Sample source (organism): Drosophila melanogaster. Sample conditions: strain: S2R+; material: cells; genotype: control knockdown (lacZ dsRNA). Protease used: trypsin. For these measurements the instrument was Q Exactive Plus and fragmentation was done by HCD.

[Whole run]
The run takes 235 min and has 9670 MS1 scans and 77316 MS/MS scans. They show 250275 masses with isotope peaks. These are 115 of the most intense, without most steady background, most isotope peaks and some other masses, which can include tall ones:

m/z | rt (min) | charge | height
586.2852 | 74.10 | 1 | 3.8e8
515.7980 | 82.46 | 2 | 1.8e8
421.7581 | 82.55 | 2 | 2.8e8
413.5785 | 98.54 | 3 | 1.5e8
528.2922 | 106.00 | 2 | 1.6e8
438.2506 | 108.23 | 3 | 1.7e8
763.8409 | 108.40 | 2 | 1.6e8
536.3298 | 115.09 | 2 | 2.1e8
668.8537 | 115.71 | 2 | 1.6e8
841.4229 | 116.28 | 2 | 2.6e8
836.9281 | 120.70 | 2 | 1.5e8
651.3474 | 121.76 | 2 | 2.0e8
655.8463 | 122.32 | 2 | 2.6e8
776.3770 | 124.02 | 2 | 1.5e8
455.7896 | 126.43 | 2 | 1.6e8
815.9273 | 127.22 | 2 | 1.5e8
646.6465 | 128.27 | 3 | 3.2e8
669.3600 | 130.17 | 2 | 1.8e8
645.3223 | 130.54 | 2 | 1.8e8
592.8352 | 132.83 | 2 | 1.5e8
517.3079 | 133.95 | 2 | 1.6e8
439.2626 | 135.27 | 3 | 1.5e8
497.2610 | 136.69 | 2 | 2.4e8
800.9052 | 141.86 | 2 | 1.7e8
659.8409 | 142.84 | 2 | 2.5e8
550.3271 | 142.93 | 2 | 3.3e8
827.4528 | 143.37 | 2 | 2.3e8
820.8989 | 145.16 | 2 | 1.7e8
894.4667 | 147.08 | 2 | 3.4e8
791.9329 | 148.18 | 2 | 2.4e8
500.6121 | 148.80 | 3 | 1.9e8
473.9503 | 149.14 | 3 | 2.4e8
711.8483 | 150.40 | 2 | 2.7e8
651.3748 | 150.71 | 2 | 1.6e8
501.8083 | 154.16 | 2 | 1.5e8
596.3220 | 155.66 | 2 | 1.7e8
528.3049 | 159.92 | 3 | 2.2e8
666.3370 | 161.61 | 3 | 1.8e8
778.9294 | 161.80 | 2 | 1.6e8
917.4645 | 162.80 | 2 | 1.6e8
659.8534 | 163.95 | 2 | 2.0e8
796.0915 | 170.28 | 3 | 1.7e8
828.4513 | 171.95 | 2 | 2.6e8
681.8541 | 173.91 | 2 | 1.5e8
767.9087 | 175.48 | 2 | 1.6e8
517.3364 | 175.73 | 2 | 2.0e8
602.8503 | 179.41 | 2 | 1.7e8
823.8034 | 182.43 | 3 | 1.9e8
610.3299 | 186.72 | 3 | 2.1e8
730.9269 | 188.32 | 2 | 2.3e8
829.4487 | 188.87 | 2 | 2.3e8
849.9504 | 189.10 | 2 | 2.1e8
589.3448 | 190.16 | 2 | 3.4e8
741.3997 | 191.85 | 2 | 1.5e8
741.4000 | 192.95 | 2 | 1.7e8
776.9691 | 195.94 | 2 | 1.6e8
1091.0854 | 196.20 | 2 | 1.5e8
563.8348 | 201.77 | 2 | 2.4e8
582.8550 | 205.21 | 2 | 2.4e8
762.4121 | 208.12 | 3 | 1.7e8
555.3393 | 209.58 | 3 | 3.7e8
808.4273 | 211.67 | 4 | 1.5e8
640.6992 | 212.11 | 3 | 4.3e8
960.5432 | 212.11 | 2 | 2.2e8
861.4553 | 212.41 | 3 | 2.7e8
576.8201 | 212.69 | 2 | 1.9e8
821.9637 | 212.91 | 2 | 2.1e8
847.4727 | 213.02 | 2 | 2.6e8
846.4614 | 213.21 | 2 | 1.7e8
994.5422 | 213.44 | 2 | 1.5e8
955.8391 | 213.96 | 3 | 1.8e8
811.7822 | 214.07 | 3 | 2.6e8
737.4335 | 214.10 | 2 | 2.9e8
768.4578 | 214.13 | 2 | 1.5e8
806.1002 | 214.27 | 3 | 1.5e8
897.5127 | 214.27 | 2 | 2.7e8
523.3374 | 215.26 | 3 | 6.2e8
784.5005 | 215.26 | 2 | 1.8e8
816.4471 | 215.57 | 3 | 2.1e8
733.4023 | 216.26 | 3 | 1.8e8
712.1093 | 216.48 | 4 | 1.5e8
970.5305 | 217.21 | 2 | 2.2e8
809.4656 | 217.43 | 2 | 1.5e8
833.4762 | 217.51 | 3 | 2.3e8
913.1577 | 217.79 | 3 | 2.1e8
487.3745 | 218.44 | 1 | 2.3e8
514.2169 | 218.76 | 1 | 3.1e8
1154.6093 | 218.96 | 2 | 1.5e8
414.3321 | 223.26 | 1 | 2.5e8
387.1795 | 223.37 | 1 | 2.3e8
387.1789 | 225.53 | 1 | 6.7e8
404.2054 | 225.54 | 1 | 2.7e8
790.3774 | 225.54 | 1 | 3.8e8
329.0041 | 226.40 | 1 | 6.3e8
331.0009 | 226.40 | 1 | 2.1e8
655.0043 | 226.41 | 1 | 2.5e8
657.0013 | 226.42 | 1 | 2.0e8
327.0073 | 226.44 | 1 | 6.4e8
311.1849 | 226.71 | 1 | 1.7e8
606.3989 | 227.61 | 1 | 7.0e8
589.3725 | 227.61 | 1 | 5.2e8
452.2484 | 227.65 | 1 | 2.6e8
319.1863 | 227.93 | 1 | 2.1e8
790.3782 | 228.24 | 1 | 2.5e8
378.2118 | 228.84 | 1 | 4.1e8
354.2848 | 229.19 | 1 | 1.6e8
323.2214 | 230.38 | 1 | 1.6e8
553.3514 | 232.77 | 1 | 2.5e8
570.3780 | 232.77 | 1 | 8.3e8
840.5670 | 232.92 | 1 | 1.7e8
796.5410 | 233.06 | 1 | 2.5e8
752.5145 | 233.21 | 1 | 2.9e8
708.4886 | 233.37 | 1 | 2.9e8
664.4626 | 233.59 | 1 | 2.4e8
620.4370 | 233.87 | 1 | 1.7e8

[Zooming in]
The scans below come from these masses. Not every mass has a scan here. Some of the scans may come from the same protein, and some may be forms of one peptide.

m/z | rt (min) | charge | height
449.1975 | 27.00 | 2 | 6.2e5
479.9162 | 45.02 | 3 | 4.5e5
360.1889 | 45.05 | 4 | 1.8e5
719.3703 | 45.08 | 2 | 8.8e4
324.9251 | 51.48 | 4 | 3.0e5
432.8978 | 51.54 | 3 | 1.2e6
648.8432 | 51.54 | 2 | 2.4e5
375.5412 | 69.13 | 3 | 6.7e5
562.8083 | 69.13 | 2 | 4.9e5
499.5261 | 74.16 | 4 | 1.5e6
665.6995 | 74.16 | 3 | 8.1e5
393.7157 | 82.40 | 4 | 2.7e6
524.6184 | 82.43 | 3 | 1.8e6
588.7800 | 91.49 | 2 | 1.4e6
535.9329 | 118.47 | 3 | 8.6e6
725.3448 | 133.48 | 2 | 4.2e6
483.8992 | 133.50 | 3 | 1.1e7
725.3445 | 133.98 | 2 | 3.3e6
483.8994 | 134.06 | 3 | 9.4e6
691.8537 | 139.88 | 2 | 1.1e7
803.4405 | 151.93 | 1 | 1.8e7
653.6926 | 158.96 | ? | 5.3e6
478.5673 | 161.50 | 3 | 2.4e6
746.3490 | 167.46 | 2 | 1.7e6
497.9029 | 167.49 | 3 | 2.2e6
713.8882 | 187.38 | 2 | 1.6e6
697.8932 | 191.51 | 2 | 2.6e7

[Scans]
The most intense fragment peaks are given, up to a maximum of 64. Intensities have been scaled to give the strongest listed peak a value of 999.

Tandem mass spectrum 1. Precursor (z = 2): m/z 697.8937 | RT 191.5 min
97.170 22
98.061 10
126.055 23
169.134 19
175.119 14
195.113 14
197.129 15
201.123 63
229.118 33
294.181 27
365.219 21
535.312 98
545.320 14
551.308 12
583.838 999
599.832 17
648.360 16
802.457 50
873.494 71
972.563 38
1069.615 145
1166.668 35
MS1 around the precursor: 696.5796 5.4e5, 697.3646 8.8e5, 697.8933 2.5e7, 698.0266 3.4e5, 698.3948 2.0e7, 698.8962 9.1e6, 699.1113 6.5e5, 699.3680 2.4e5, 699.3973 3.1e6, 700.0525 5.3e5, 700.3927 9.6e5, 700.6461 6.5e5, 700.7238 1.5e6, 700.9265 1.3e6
Assignment: DLPPVAGSIIWAR
Confidence in the match: 99%
Could also be: n/a
Fragment ions: 175.12 y1; 545.32 y4; 802.46 y7; 873.49 y8; 972.56 y9; 1069.62 y10; 535.31 y10(2+); 1166.67 y11; 583.84 y11(2+); 229.12 b2; 201.12 a2; 169.13 int. PV-28; 195.11 int. PP; 197.13 int. PV; 294.18 int. PPV; 365.22 int. PPVA

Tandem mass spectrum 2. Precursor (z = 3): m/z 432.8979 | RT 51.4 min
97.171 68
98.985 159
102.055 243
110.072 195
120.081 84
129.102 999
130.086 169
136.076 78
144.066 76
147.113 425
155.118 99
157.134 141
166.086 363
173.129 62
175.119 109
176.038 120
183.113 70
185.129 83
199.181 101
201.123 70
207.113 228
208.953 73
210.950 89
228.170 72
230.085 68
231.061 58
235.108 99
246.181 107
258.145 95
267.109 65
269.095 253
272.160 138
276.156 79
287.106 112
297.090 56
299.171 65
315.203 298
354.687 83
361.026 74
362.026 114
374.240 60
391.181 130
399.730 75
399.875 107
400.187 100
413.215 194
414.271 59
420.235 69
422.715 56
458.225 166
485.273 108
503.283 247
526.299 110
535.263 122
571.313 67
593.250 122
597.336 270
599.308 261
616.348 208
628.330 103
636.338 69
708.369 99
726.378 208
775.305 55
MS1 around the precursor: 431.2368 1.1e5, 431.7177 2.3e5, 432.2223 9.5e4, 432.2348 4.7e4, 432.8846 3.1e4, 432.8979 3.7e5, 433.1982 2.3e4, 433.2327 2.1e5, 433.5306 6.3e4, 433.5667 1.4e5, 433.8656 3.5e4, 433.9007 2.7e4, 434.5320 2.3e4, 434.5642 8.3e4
Assignment: VKDDIEALHEK
Confidence in the match: 99%
Could also be: n/a
Fragment ions: 147.11 y1; 276.16 y2; 413.22 y3; 207.11 y3(2+); 526.30 y4; 597.34 y5; 299.17 y5(2+); 726.38 y6; 420.24 y7(2+); 535.26 y9(2+); 599.31 y10(2+); 399.88 y10(3+); 228.17 b2; 458.23 b4; 571.31 b5; 129.10 y1-18; 130.09 y1-17; 258.15 y2-18; 708.37 y6-18; 354.69 y6-18(2+); 315.20 a3; 102.06 immonium E; 110.07 immonium H

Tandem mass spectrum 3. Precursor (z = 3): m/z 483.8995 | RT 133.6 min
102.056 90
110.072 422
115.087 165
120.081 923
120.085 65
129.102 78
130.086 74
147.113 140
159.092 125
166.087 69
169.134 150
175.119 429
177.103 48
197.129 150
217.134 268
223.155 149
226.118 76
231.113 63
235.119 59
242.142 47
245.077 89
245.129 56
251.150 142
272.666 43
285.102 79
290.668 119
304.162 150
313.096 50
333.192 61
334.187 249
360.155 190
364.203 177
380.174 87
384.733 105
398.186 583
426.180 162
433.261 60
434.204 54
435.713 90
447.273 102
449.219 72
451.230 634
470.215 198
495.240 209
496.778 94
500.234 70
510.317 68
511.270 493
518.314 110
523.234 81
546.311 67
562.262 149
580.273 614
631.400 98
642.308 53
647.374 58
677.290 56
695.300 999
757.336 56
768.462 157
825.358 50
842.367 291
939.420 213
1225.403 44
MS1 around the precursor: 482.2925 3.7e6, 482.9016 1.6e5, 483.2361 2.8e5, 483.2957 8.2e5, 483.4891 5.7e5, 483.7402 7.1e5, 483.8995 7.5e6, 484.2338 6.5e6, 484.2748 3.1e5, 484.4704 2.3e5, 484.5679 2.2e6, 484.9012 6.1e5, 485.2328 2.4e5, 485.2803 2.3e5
Assignment: LM[Oxidation]HIPFDEFER
Confidence in the match: 98%
Could also be: n/a
Fragment ions: 175.12 y1; 304.16 y2; 451.23 y3; 226.12 y3(2+); 580.27 y4; 695.30 y5; 842.37 y6; 939.42 y7; 470.22 y7(2+); 398.19 b3; 511.27 b4; 435.71 b7(2+); 500.23 b8(2+); 434.20 y3-17; 562.26 y4-18; 677.29 y5-18; 197.13 b2-64; 334.19 b3-64; 380.17 b3-18; 447.27 b4-64; 217.13 int. PF-28; 223.16 int. HI-28; 245.08 int. DE; 245.13 int. PF; 251.15 int. HI; 285.10 int. M[Oxidation]H; 360.16 int. PFD; 495.24 int. M[Oxidation]HIP; 102.06 immonium E; 110.07 immonium H; 120.08 immonium F

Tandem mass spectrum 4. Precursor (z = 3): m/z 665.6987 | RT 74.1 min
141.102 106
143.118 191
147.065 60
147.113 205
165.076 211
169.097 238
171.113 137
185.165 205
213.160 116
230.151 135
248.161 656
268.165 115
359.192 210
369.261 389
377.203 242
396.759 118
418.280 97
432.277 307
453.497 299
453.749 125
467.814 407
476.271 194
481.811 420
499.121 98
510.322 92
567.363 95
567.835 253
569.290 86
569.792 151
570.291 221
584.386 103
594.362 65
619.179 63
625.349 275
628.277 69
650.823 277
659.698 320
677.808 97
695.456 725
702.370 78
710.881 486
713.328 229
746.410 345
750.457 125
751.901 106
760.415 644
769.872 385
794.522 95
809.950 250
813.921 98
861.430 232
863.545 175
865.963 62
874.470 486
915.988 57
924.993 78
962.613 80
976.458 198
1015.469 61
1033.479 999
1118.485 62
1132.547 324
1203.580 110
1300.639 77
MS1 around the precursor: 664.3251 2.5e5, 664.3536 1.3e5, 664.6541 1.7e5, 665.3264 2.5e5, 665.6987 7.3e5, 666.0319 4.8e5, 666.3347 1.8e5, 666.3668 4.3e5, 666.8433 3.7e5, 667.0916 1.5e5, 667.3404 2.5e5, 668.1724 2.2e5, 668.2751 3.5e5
Assignment: VLRPTKPAVGDDGNVVETK
Confidence in the match: 99%
Could also be: n/a
Fragment ions: 147.11 y1; 248.16 y2; 377.20 y3; 476.27 y4; 746.41 y7; 861.43 y8; 976.46 y9; 1033.48 y10; 1132.55 y11; 1203.58 y12; 1300.64 y13; 650.82 y13(2+); 813.92 y16(2+); 213.16 b2; 369.26 b3; 567.36 b5; 695.46 b6; 396.76 b7(2+); 863.55 b8; 432.28 b8(2+); 962.61 b9; 481.81 b9(2+); 510.32 b10(2+); 567.84 b11(2+); 625.35 b12(2+); 710.88 b14(2+); 760.42 b15(2+); 809.95 b16(2+); 874.47 b17(2+); 924.99 b18(2+); 230.15 y2-18; 359.19 y3-18; 1015.47 y10-18; 702.37 b14-17(2+); 751.90 b15-17(2+); 865.96 b17-17(2+); 915.99 b18-18(2+); 185.17 a2; 659.70 precursor-18(3+); 141.10 int. PA-28; 143.12 int. AV-28; 169.10 int. PA; 171.11 int. AV; 268.17 int. PAV; 594.36 int. PTKPAV

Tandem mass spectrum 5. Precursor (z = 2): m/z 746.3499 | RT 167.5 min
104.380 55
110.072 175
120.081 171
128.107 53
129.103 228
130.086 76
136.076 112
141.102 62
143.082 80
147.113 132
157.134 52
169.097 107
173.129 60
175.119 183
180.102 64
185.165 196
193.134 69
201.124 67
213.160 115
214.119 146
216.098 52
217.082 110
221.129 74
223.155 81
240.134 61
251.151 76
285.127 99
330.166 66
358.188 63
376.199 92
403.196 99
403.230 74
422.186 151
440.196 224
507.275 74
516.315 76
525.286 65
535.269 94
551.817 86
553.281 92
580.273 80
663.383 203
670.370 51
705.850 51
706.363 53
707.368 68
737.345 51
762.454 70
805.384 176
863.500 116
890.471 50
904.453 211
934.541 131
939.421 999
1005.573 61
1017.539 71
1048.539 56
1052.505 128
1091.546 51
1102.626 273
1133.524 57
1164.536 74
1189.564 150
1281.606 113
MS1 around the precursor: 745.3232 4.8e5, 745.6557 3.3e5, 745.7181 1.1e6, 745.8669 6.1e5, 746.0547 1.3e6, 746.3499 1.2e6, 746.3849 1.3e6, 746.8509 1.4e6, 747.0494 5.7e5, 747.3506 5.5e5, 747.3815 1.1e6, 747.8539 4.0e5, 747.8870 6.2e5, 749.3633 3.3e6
Against scan 3, this peptide measures about 42.01 Da heavier. Recurring here: that scan's y1, y4 and y7. Shifted by that mass: that scan's b3 to 440.20, b4 to 553.28.
Assignment: [Acetyl]-LM[Oxidation]HIPFDEFER
Confidence in the match: 65%
Could also be: n/a
Fragment ions: 175.12 y1; 580.27 y4; 939.42 y7; 1052.51 y8; 1189.56 y9; 440.20 b3; 553.28 b4; 285.13 b2-18; 376.20 b3-64; 422.19 b3-18; 535.27 b4-18; 128.11 a1; 525.29 a4; 737.35 precursor-18(2+); 110.07 immonium H; 120.08 immonium F

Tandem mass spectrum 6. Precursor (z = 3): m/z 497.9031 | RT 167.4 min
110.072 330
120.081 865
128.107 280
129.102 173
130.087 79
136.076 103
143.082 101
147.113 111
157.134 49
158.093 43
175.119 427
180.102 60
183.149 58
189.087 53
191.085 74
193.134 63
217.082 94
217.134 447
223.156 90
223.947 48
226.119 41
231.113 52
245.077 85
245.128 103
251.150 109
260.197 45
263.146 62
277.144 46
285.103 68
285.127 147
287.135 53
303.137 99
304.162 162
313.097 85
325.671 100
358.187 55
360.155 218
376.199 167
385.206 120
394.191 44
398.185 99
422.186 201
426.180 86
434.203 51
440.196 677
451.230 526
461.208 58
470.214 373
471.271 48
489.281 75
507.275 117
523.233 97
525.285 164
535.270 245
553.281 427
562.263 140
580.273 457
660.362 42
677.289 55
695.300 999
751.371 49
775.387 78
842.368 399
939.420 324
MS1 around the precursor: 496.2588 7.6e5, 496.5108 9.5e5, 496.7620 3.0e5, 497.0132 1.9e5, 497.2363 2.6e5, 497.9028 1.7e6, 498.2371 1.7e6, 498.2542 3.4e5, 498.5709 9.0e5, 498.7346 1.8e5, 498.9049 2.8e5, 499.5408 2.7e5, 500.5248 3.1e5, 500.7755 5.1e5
Compared with scan 3, the neutral mass is about 42.01 Da heavier. The peaks in common include scan 3's y2, y3, y3(2+), y4, y5, y6, y7 and y7(2+). Shifted by that mass: scan 3's b3 to 440.20, b4 to 553.28.
Assignment: [Acetyl]-LM[Oxidation]HIPFDEFER
Confidence in the match: 85%
Could also be: n/a
Fragment ions: 175.12 y1; 304.16 y2; 451.23 y3; 226.12 y3(2+); 580.27 y4; 695.30 y5; 842.37 y6; 939.42 y7; 470.21 y7(2+); 303.14 b2; 440.20 b3; 553.28 b4; 277.14 b4(2+); 325.67 b5(2+); 158.09 y1-17; 287.14 y2-17; 434.20 y3-17; 562.26 y4-18; 677.29 y5-18; 461.21 y7-18(2+); 285.13 b2-18; 376.20 b3-64; 422.19 b3-18; 489.28 b4-64; 535.27 b4-18; 128.11 a1; 525.29 a4; 217.08 int. DE-28; 217.13 int. PF-28; 223.16 int. HI-28; 245.08 int. DE; 245.13 int. PF; 251.15 int. HI; 285.10 int. M[Oxidation]H; 360.16 int. PFD; 398.19 int. M[Oxidation]HI; 110.07 immonium H; 120.08 immonium F

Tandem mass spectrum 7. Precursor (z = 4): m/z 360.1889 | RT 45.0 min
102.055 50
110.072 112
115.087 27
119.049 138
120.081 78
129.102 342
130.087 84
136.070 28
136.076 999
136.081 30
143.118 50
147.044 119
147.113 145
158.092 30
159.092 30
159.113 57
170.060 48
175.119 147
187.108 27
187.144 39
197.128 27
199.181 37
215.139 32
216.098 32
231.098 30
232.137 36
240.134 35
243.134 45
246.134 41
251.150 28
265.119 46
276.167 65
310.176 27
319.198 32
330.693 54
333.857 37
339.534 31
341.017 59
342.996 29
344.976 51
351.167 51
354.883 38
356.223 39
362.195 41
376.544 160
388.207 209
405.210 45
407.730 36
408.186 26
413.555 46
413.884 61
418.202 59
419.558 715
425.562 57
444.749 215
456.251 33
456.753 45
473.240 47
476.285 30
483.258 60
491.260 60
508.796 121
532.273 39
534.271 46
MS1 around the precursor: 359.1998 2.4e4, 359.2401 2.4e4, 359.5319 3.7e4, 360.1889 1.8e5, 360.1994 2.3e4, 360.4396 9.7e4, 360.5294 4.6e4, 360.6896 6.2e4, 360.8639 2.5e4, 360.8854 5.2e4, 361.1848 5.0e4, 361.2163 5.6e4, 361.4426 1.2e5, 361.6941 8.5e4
Assignment: YEEKIDRVETR
Confidence in the match: 99%
Could also be: n/a
Fragment ions: 175.12 y1; 276.17 y2; 405.21 y3; 330.69 y5(2+); 388.21 y6(2+); 444.75 y7(2+); 508.80 y8(2+); 339.53 y8(3+); 425.56 y10(3+); 158.09 y1-17; 265.12 a2; 102.06 immonium E; 136.08 immonium Y

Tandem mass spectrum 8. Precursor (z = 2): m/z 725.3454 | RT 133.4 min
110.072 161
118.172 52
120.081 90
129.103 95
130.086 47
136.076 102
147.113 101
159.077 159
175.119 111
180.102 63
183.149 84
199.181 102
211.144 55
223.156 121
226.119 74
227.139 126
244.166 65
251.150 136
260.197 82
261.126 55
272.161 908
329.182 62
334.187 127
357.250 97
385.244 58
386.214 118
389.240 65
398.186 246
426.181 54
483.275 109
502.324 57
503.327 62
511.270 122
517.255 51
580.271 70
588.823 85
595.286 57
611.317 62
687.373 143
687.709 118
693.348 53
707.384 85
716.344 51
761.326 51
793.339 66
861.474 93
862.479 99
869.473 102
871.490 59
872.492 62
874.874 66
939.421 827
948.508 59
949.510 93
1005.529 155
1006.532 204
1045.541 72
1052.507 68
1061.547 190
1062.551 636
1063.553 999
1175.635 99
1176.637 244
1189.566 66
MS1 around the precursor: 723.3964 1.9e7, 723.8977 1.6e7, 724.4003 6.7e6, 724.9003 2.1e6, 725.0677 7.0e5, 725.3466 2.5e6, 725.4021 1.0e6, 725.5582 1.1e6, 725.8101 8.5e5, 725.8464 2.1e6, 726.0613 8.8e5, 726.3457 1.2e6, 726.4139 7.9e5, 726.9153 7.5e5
Same neutral mass as scan 3, at another charge and at about the same time. Recurring here: that scan's b3, b4, y1, y4 and y7.
Assignment: LM[Oxidation]HIPFDEFER
Confidence in the match: 99%
Could also be: n/a
Fragment ions: 175.12 y1; 580.27 y4; 939.42 y7; 1052.51 y8; 1189.57 y9; 595.29 y9(2+); 261.13 b2; 398.19 b3; 511.27 b4; 334.19 b3-64; 483.28 a4; 693.35 precursor-64(2+); 716.34 precursor-18(2+); 110.07 immonium H; 120.08 immonium F

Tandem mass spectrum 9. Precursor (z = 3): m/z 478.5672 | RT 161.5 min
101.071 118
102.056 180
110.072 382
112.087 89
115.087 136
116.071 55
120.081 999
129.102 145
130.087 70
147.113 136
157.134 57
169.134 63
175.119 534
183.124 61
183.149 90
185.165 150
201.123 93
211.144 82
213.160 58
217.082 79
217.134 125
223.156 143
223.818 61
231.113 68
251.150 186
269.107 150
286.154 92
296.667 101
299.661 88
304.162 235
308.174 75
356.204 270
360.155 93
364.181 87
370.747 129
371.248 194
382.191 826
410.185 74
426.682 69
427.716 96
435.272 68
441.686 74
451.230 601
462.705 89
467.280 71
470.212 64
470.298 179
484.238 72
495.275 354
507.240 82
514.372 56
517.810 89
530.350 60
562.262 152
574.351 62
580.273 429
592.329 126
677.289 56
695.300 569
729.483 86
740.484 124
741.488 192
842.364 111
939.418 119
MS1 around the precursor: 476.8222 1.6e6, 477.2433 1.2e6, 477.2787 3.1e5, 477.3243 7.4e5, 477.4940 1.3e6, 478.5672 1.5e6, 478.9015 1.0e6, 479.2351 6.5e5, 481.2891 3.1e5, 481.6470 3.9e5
Against scan 8, the neutral mass is about 16.00 Da lighter. Shared peaks include scan 8's y1, y4 and y7. Shifted by that mass: that scan's b3 to 382.19, b4 to 495.28.
Assignment: LMHIPFDEFER
Confidence in the match: 99%
Could also be: n/a
Fragment ions: 175.12 y1; 304.16 y2; 451.23 y3; 580.27 y4; 695.30 y5; 842.36 y6; 939.42 y7; 470.21 y7(2+); 382.19 b3; 495.28 b4; 592.33 b5; 296.67 b5(2+); 427.72 b7(2+); 286.15 y2-18; 562.26 y4-18; 677.29 y5-18; 364.18 b3-18; 217.13 a2; 467.28 a4; 183.15 int. IP-28; 211.14 int. IP; 223.16 int. HI-28; 251.15 int. HI; 269.11 int. MH; 360.16 int. PFD; 102.06 immonium E; 110.07 immonium H; 112.09 immonium R-17; 120.08 immonium F

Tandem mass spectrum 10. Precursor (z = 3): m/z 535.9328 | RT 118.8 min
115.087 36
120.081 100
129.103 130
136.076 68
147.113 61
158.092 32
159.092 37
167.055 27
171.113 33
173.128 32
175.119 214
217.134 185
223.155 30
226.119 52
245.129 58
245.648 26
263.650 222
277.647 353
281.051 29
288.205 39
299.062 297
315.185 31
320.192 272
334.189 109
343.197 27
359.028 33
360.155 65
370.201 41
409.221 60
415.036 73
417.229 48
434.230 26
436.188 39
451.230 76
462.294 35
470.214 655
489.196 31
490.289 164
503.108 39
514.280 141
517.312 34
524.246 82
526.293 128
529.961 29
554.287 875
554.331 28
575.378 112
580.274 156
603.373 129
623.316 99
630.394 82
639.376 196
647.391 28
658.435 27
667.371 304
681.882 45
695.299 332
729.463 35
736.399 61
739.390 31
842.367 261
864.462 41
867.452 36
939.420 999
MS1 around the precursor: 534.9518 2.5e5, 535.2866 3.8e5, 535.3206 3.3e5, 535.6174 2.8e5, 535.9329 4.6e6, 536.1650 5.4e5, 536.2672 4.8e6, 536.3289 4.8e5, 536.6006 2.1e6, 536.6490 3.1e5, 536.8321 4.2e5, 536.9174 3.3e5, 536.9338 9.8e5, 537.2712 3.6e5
Compared with scan 3, this peptide measures about 156.10 Da heavier. Shared peaks include that scan's y1, y3, y3(2+), y4, y5, y6, y7 and y7(2+). Shifted by that mass: scan 3's b3 to 554.29 (b4 here), b4 to 667.37 (b5 here).
Assignment: RLM[Oxidation]HIPFDEFER
Confidence in the match: 99%
Could also be: n/a
Fragment ions: 175.12 y1; 451.23 y3; 226.12 y3(2+); 580.27 y4; 695.30 y5; 842.37 y6; 939.42 y7; 470.21 y7(2+); 417.23 b3; 554.29 b4; 277.65 b4(2+); 667.37 b5; 334.19 b5(2+); 158.09 y1-17; 490.29 b4-64; 603.37 b5-64; 526.29 a4; 639.38 a5; 217.13 int. PF-28; 245.13 int. PF; 360.16 int. PFD; 489.20 int. PFDE; 120.08 immonium F
Probable second peptide in the scan: M[Oxidation]RPLPQQLVDYAR (3+), giving 409.22 y3; 514.28 b4; 524.25 y4; 623.32 y5; 736.40 y6; 739.39 b6; 864.46 y7; 867.45 b7

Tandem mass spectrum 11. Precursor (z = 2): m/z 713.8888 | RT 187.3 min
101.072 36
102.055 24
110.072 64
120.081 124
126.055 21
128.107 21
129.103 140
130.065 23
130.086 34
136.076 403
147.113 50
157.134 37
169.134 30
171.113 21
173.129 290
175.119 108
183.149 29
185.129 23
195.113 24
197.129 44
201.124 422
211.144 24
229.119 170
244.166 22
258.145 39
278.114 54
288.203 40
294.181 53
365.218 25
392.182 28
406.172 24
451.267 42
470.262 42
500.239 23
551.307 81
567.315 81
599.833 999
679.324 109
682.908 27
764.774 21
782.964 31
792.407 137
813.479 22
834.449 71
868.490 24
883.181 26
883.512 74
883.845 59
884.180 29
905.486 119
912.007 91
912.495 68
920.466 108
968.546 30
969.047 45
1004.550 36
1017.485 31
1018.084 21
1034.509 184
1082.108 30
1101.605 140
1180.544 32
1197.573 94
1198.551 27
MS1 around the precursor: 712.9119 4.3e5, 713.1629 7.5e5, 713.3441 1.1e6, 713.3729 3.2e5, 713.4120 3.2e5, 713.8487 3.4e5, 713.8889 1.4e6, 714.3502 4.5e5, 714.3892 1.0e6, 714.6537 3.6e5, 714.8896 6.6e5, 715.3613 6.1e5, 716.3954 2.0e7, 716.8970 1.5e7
Compared with scan 1, this peptide measures about 31.99 Da heavier. The peaks in common include scan 1's b2 and y1. Shifted by that mass, divided by the ion's charge: scan 1's y7 to 834.45, y8 to 905.49, y9 to 1004.55, y10 to 1101.61, y10(2+) to 551.31.
Assignment: DLPPVAGSIIW[Dioxidation]AR
Confidence in the match: 80%
Could also be: n/a
Fragment ions: 175.12 y1; 834.45 y7; 905.49 y8; 1004.55 y9; 1101.61 y10; 551.31 y10(2+); 599.83 y11(2+); 229.12 b2; 201.12 a2; 258.15 int. GSI; 294.18 int. PPV; 365.22 int. PPVA

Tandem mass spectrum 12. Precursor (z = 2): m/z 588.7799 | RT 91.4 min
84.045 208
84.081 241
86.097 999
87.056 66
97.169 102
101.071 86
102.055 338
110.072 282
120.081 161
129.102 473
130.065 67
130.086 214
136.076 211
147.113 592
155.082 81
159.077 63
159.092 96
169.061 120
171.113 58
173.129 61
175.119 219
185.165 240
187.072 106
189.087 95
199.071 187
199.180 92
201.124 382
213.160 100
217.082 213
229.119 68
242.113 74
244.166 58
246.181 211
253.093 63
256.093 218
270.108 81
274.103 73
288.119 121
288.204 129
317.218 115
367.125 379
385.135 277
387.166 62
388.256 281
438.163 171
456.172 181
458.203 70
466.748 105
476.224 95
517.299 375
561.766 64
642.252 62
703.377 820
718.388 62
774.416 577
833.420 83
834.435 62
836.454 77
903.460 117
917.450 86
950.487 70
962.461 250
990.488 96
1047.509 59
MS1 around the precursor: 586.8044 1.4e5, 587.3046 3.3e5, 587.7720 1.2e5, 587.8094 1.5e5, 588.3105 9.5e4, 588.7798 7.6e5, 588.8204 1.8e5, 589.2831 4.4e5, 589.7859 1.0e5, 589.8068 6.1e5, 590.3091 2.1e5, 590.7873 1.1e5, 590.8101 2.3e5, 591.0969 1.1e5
Assignment: EGSEAWEAAVK
Confidence in the match: 99%
Could also be: n/a
Fragment ions: 147.11 y1; 246.18 y2; 317.22 y3; 388.26 y4; 517.30 y5; 703.38 y6; 774.42 y7; 903.46 y8; 990.49 y9; 1047.51 y10; 187.07 b2; 274.10 b3; 129.10 y1-18; 130.09 y1-17; 169.06 b2-18; 256.09 b3-18; 385.14 b4-18; 456.17 b5-18; 642.25 b6-18; 102.06 a1; 159.08 a2; 171.11 int. AV; 189.09 int. SE-28; 199.07 int. SE-18; 217.08 int. SE; 270.11 int. SEA-18; 288.12 int. SEA; 387.17 int. EAW; 458.20 int. AWEA; 84.05 immonium E-18; 84.08 immonium K-17; 159.09 immonium W

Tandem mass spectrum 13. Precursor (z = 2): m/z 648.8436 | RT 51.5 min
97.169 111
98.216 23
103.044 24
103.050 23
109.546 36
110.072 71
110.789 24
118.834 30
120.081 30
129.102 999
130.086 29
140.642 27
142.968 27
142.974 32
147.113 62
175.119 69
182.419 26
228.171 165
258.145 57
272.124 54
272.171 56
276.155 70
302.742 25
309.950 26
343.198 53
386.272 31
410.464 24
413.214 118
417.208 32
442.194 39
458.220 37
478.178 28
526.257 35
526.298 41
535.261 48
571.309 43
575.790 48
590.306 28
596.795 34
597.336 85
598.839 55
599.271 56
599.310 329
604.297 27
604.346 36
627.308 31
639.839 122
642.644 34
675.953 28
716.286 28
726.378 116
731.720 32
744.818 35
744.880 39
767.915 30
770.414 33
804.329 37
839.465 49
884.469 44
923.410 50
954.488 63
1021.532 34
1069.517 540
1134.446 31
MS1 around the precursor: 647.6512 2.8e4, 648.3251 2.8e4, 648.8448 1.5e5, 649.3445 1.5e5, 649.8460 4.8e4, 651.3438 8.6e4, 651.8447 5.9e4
Same neutral mass as scan 2, at another charge and at about the same time. Recurring here: scan 2's y1, y2, y3, y4, y5, y6, y9(2+) and y10(2+).
Assignment: VKDDIEALHEK
Confidence in the match: 99%
Could also be: n/a
Fragment ions: 147.11 y1; 276.16 y2; 413.21 y3; 526.30 y4; 597.34 y5; 726.38 y6; 839.47 y7; 954.49 y8; 1069.52 y9; 535.26 y9(2+); 599.31 y10(2+); 228.17 b2; 343.20 b3; 458.22 b4; 571.31 b5; 884.47 b8; 1021.53 b9; 575.79 b10(2+); 129.10 y1-18; 130.09 y1-17; 258.15 y2-18; 526.26 y9-18(2+); 590.31 y10-18(2+); 639.84 precursor-18(2+); 110.07 immonium H

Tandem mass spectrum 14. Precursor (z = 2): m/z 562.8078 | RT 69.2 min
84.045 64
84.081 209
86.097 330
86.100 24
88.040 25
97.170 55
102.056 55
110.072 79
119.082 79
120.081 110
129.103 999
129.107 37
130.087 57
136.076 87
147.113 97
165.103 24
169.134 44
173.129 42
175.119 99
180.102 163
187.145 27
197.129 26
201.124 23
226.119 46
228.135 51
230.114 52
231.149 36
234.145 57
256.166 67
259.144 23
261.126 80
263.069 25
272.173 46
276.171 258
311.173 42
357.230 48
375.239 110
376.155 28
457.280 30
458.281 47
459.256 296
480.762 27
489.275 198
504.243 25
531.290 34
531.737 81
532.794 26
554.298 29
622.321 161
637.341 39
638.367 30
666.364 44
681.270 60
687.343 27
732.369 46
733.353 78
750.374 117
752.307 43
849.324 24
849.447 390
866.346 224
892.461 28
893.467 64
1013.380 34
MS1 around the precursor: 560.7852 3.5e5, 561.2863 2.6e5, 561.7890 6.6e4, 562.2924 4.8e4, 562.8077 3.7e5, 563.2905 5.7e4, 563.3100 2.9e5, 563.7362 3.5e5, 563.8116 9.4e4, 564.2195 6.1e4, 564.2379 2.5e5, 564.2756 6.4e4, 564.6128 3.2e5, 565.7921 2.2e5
Assignment: FKVQYPQSK
Confidence in the match: 99%
Could also be: n/a
Fragment ions: 147.11 y1; 234.15 y2; 459.26 y4; 622.32 y5; 750.37 y6; 849.45 y7; 489.28 y8(2+); 276.17 b2; 375.24 b3; 666.36 b5; 129.10 y1-18; 130.09 y1-17; 732.37 y6-18; 733.35 y6-17; 480.76 y8-17(2+); 259.14 b2-17; 357.23 b3-18; 638.37 a5; 554.30 precursor-17(2+); 84.05 immonium Q-17; 84.08 immonium K-17; 120.08 immonium F; 136.08 immonium Y
Probable second peptide in the scan: LM[Oxidation]NAYC[Nethylmaleimide]DR (2+), giving 175.12 y1; 261.13 b2; 681.27 y4; 752.31 y5; 866.35 y6; 1013.38 y7

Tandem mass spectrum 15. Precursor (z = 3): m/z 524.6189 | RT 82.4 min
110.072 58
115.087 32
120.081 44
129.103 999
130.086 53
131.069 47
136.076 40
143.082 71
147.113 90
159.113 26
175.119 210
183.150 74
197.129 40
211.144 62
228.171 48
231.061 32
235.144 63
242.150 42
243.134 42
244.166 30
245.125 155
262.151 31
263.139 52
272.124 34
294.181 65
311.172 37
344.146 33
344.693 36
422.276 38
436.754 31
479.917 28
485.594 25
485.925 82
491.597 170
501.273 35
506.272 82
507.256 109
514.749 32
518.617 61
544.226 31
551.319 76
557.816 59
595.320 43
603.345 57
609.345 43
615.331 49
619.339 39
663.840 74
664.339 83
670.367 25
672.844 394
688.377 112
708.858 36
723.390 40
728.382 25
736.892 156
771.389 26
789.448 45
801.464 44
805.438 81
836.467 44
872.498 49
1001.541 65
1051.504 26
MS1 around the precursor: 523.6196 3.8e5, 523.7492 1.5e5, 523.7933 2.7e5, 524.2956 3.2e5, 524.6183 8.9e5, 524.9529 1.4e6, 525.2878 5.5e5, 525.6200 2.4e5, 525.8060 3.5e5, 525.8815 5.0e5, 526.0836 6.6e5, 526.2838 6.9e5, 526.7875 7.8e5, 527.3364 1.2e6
Compared with scan 13, this peptide measures about 275.16 Da heavier. Recurring here: scan 13's b2 and y1. Shifted by that mass: that scan's y2 to 551.32 (y4 here), y3 to 688.38 (y5 here), y4 to 801.46 (y6 here), y5 to 872.50 (y7 here), y6 to 1001.54 (y8 here).
Assignment: VKDDIEALHEKFK
Confidence in the match: 99%
Could also be: n/a
Fragment ions: 147.11 y1; 294.18 y2; 422.28 y3; 551.32 y4; 688.38 y5; 344.69 y5(2+); 801.46 y6; 872.50 y7; 436.75 y7(2+); 1001.54 y8; 501.27 y8(2+); 557.82 y9(2+); 615.33 y10(2+); 672.84 y11(2+); 736.89 y12(2+); 491.60 y12(3+); 228.17 b2; 771.39 b7; 129.10 y1-18; 130.09 y1-17; 670.37 y5-18; 663.84 y11-18(2+); 728.38 y12-17(2+); 211.14 b2-17; 518.62 precursor-18(3+); 344.15 int. DDI; 110.07 immonium H; 120.08 immonium F; 664.34 y11-18(2+)+i

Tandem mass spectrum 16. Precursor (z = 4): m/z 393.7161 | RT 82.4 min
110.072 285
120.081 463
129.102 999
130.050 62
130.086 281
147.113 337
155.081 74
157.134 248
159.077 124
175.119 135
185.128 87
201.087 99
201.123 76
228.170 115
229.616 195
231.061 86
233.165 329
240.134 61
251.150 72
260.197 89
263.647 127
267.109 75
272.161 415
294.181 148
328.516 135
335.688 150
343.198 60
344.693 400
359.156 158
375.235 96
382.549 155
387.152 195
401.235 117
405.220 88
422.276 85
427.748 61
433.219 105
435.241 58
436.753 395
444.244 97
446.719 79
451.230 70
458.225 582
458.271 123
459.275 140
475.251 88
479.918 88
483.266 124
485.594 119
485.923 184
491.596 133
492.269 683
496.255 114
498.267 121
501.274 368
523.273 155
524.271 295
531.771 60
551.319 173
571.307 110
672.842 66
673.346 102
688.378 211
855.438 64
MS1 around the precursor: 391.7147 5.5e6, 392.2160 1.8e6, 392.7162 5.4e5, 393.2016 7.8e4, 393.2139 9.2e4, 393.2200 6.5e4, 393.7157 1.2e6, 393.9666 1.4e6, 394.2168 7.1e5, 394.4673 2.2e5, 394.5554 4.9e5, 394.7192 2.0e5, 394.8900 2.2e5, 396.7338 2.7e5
The same neutral mass as scan 15, in a different charge state and at about the same time. The peaks in common include scan 15's y3, y4, y5, y5(2+), y7(2+), y8(2+), y11(2+) and y12(3+).
Assignment: VKDDIEALHEKFK
Confidence in the match: 99%
Could also be: n/a
Fragment ions: 147.11 y1; 294.18 y2; 422.28 y3; 551.32 y4; 688.38 y5; 344.69 y5(2+); 401.24 y6(2+); 436.75 y7(2+); 501.27 y8(2+); 672.84 y11(2+); 491.60 y12(3+); 228.17 b2; 343.20 b3; 458.23 b4; 229.62 b4(2+); 571.31 b5; 129.10 y1-18; 130.09 y1-17; 335.69 y5-18(2+); 427.75 y7-18(2+); 492.27 y8-18(2+); 157.13 int. AL-28; 185.13 int. AL; 201.09 int. EA; 231.06 int. DD; 251.15 int. LH; 267.11 int. HE; 359.16 int. KDD; 451.23 int. EALH; 110.07 immonium H; 120.08 immonium F; 673.35 y11(2+)+i

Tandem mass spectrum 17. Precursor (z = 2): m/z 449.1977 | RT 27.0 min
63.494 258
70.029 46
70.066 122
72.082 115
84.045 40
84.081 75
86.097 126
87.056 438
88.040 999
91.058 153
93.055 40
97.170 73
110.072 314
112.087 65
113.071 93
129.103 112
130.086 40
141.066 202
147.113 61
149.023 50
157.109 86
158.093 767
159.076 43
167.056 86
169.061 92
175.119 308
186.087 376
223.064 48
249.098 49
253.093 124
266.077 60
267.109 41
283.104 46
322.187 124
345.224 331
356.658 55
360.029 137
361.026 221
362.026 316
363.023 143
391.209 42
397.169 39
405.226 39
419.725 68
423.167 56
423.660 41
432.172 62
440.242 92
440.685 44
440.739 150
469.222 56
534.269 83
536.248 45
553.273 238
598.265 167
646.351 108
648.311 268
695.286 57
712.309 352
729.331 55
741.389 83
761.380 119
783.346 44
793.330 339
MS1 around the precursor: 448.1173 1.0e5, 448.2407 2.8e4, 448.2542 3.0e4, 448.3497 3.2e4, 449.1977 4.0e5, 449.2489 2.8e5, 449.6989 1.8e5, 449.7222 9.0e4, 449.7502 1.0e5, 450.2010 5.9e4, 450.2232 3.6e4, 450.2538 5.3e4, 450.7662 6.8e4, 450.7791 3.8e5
Assignment: NANEM[Oxidation]FR
Confidence in the match: 99%
Could also be: n/a
Fragment ions: 175.12 y1; 322.19 y2; 469.22 y3; 598.27 y4; 712.31 y5; 356.66 y5(2+); 783.35 y6; 186.09 b2; 157.11 y1-18; 405.23 y3-64; 534.27 y4-64; 648.31 y5-64; 695.29 y5-17; 169.06 b2-17; 283.10 b3-17; 87.06 a1; 158.09 a2; 440.69 precursor-17(2+); 84.05 immonium E-18; 112.09 immonium R-17

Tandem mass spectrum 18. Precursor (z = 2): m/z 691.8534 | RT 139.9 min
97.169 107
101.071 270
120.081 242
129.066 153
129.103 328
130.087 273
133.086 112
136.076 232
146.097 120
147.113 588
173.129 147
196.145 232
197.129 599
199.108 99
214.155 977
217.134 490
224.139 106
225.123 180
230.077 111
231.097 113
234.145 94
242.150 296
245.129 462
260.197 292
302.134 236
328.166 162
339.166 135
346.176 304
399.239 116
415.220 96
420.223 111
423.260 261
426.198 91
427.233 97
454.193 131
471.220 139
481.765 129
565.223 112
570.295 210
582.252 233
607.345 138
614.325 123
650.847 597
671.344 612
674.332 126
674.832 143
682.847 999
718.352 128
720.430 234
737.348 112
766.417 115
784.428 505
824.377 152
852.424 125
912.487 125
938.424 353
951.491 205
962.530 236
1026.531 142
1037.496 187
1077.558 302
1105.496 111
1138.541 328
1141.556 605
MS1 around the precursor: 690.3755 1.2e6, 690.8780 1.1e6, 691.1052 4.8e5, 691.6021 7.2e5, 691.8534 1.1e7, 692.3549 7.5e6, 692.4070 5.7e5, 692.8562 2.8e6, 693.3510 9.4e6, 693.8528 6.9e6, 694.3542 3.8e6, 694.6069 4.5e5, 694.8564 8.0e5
Assignment: QIDNQLTM[Oxidation]YLK
Confidence in the match: 99%
Could also be: n/a
Fragment ions: 147.11 y1; 260.20 y2; 423.26 y3; 570.30 y4; 671.34 y5; 784.43 y6; 912.49 y7; 1026.53 y8; 1141.56 y9; 242.15 b2; 471.22 b4; 129.10 y1-18; 130.09 y1-17; 607.35 y5-64; 720.43 y6-64; 766.42 y6-18; 962.53 y8-64; 1077.56 y9-64; 224.14 b2-18; 225.12 b2-17; 339.17 b3-18; 454.19 b4-17; 582.25 b5-17; 1105.50 b9-18; 101.07 a1; 214.16 a2; 682.85 precursor-18(2+); 230.08 int. DN; 136.08 immonium Y

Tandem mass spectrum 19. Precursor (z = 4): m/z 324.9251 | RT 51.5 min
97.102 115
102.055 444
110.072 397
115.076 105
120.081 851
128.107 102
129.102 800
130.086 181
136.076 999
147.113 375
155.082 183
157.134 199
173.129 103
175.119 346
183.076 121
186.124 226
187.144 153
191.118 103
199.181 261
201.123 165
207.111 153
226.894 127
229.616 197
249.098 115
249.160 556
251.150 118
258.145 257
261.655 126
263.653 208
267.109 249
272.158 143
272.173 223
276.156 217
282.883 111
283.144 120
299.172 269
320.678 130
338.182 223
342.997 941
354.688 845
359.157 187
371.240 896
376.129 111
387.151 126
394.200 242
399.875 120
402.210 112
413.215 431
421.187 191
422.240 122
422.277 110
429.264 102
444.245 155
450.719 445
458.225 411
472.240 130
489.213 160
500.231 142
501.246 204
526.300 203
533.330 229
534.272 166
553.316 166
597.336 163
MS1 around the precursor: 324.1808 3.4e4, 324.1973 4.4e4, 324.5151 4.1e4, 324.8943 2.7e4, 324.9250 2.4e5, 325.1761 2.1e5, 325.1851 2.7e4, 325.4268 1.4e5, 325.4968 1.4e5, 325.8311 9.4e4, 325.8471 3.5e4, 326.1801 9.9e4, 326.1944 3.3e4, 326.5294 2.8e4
The same neutral mass as scan 2, in a different charge state and at about the same time. Shared peaks include scan 2's y1, y2, y3, y3(2+), y4, y5, y5(2+) and y10(3+).
Assignment: VKDDIEALHEK
Confidence in the match: 99%
Could also be: n/a
Fragment ions: 147.11 y1; 276.16 y2; 413.22 y3; 207.11 y3(2+); 526.30 y4; 263.65 y4(2+); 597.34 y5; 299.17 y5(2+); 399.88 y10(3+); 458.23 b4; 229.62 b4(2+); 129.10 y1-18; 130.09 y1-17; 258.15 y2-18; 354.69 y6-18(2+); 359.16 int. KDD; 472.24 int. KDDI; 102.06 immonium E; 110.07 immonium H

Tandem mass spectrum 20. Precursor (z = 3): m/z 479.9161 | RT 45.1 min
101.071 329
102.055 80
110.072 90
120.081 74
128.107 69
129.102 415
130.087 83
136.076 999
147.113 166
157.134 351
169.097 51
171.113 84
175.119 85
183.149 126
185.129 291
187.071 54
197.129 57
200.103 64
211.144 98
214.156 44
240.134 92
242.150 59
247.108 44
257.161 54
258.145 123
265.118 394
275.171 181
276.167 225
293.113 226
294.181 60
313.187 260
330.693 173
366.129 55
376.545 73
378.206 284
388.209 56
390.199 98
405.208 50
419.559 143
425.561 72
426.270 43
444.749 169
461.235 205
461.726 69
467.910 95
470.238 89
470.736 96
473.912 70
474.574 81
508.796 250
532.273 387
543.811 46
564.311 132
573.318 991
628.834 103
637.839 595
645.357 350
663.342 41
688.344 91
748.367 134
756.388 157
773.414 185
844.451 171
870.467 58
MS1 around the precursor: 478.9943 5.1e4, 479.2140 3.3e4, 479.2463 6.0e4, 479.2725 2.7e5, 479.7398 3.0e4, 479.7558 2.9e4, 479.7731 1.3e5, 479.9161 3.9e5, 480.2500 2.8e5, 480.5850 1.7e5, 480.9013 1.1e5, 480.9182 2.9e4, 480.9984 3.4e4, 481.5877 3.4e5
Same neutral mass as scan 7, in a different charge state and at about the same time. The peaks in common include that scan's y1, y2, y3, y5(2+), y6(2+), y7(2+), y8(2+) and y10(3+).
Assignment: YEEKIDRVETR
Confidence in the match: 99%
Could also be: n/a
Fragment ions: 175.12 y1; 276.17 y2; 405.21 y3; 330.69 y5(2+); 388.21 y6(2+); 444.75 y7(2+); 508.80 y8(2+); 573.32 y9(2+); 637.84 y10(2+); 425.56 y10(3+); 293.11 b2; 564.31 y9-18(2+); 628.83 y10-18(2+); 265.12 a2; 473.91 precursor-18(3+); 240.13 int. EK-18; 258.15 int. EK; 102.06 immonium E; 136.08 immonium Y

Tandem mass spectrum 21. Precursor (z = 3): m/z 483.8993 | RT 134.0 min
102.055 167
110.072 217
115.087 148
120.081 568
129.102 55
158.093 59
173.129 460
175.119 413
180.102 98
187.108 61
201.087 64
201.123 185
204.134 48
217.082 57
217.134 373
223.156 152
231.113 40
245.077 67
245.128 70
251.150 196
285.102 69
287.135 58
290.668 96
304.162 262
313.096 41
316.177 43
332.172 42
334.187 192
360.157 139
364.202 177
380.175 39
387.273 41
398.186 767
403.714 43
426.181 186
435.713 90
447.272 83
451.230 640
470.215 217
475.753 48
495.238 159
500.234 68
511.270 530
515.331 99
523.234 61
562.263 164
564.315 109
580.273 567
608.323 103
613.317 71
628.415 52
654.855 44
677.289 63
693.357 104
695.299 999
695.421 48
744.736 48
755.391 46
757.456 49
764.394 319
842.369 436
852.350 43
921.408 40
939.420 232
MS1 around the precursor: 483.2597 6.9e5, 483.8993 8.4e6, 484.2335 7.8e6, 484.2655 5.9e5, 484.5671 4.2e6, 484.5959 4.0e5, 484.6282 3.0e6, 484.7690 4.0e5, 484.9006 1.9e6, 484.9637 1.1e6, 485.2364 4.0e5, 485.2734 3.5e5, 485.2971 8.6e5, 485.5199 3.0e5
The same neutral mass as scan 8, at another charge. Recurring here: that scan's b3, b4, y1, y4 and y7.
Assignment: LM[Oxidation]HIPFDEFER
Confidence in the match: 99%
Could also be: n/a
Fragment ions: 175.12 y1; 304.16 y2; 451.23 y3; 580.27 y4; 695.30 y5; 842.37 y6; 939.42 y7; 470.22 y7(2+); 398.19 b3; 511.27 b4; 608.32 b5; 755.39 b6; 435.71 b7(2+); 500.23 b8(2+); 158.09 y1-17; 287.14 y2-17; 562.26 y4-18; 677.29 y5-18; 921.41 y7-18; 334.19 b3-64; 380.18 b3-18; 447.27 b4-64; 217.08 int. DE-28; 217.13 int. PF-28; 223.16 int. HI-28; 245.08 int. DE; 245.13 int. PF; 251.15 int. HI; 285.10 int. M[Oxidation]H; 360.16 int. PFD; 495.24 int. M[Oxidation]HIP; 102.06 immonium E; 110.07 immonium H; 120.08 immonium F
Probable second peptide in the scan: RLPLGSAELQVIR (3+), giving 387.27 y3; 515.33 y4; 628.42 y5; 695.42 b7; 757.46 y6

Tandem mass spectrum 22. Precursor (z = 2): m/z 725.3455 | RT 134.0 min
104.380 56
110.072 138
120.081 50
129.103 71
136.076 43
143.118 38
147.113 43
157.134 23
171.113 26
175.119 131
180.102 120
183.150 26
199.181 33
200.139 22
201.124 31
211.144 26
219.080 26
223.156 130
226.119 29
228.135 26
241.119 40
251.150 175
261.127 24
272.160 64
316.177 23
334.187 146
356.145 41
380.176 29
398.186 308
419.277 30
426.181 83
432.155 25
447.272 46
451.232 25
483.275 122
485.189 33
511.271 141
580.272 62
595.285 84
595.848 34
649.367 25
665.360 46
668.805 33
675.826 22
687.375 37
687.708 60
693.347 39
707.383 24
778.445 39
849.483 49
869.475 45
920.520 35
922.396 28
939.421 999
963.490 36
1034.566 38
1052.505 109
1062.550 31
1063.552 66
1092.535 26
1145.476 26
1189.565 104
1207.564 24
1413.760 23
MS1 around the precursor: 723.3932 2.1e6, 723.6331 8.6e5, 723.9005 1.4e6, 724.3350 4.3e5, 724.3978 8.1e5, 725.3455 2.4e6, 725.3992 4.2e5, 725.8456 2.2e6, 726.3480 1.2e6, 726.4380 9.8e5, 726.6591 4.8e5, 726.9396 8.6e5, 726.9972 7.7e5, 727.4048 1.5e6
The same precursor as scan 8. The peaks in common include scan 8's b3, b4, y1, y4, y7, y8, y9 and y9(2+).
Assignment: LM[Oxidation]HIPFDEFER
Confidence in the match: 99%
Could also be: n/a
Fragment ions: 175.12 y1; 451.23 y3; 580.27 y4; 939.42 y7; 1052.51 y8; 1189.57 y9; 595.29 y9(2+); 668.81 y10(2+); 261.13 b2; 398.19 b3; 511.27 b4; 922.40 y7-17; 334.19 b3-64; 380.18 b3-18; 447.27 b4-64; 483.28 a4; 693.35 precursor-64(2+); 183.15 int. IP-28; 211.14 int. IP; 223.16 int. HI-28; 251.15 int. HI; 110.07 immonium H; 120.08 immonium F

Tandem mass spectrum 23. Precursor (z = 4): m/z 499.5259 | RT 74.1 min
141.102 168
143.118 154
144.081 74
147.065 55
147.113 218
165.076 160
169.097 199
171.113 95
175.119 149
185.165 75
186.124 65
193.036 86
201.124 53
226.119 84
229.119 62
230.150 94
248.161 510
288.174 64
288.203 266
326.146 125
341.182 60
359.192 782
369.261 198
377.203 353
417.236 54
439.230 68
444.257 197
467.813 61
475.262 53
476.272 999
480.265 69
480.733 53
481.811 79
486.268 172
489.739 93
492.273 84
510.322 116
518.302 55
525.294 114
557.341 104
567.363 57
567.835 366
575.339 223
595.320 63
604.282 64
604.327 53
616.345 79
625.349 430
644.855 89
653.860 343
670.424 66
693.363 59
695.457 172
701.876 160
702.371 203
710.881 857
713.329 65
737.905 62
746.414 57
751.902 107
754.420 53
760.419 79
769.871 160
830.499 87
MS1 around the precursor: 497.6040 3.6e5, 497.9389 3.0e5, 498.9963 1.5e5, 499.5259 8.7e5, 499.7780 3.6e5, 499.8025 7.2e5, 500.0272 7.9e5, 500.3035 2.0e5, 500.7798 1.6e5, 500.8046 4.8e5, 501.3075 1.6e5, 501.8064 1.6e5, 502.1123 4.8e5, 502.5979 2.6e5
The same neutral mass as scan 4, at another charge and at about the same time. Shared peaks include scan 4's b11(2+), b12(2+), b14(2+), b15(2+), y1, y2, y3 and y4.
Assignment: VLRPTKPAVGDDGNVVETK
Confidence in the match: 99%
Could also be: n/a
Fragment ions: 147.11 y1; 248.16 y2; 377.20 y3; 476.27 y4; 575.34 y5; 288.17 y5(2+); 369.26 b3; 567.36 b5; 695.46 b6; 481.81 b9(2+); 510.32 b10(2+); 567.84 b11(2+); 625.35 b12(2+); 417.24 b12(3+); 653.86 b13(2+); 710.88 b14(2+); 760.42 b15(2+); 230.15 y2-18; 359.19 y3-18; 616.35 b12-18(2+); 644.86 b13-18(2+); 701.88 b14-18(2+); 702.37 b14-17(2+); 751.90 b15-17(2+); 185.17 a2; 141.10 int. PA-28; 143.12 int. AV-28; 169.10 int. PA; 171.11 int. AV; 201.12 int. VE-28; 229.12 int. VE

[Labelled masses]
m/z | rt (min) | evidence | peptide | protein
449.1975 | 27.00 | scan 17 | NANEM[Oxidation]FR | Dhc64C
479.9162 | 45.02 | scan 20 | YEEKIDRVETR | Dhc64C
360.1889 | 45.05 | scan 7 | YEEKIDRVETR | Dhc64C
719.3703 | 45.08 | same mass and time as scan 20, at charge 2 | YEEKIDRVETR | Dhc64C
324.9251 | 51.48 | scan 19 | VKDDIEALHEK | Dhc64C
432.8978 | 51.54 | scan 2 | VKDDIEALHEK | Dhc64C
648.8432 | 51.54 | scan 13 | VKDDIEALHEK | Dhc64C
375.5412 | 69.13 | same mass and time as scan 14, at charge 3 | FKVQYPQSK | Dhc64C
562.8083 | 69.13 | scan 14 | FKVQYPQSK | Dhc64C
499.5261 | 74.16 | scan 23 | VLRPTKPAVGDDGNVVETK | Dhc64C
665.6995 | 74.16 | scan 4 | VLRPTKPAVGDDGNVVETK | Dhc64C
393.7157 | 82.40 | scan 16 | VKDDIEALHEKFK | Dhc64C
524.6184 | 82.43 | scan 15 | VKDDIEALHEKFK | Dhc64C
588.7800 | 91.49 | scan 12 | EGSEAWEAAVK | Dhc64C
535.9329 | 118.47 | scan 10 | RLM[Oxidation]HIPFDEFER | Dhc64C
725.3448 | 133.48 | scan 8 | LM[Oxidation]HIPFDEFER | Dhc64C
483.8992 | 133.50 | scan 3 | LM[Oxidation]HIPFDEFER | Dhc64C
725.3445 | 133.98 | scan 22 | LM[Oxidation]HIPFDEFER | Dhc64C
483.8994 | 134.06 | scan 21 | LM[Oxidation]HIPFDEFER | Dhc64C
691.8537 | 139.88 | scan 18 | QIDNQLTM[Oxidation]YLK | Dhc64C
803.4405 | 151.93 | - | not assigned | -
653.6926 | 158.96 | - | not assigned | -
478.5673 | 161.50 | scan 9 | LMHIPFDEFER | Dhc64C
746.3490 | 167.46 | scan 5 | [Acetyl]-LM[Oxidation]HIPFDEFER (uncertain) | Dhc64C, if the peptide is right
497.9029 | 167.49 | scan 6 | [Acetyl]-LM[Oxidation]HIPFDEFER | Dhc64C
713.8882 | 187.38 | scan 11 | DLPPVAGSIIW[Dioxidation]AR (uncertain) | Dhc64C, if the peptide is right
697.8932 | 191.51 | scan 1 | DLPPVAGSIIWAR | Dhc64C

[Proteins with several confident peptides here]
- Scans 1, 2, 3, 4, 6, 7, 8, 9, 10, 12, 13, 14, 15, 16, 17, 18, 19, 20, 21, 22 and 23: 11 peptides of Dynein heavy chain, cytoplasmic (Dhc64C, P37276). These scans cover residues 400-411, 483-501, 535-545, 547-557, 571-577, 606-625 and 634-657 of its 4639 residues. Scans 5 and 11 may belong here too.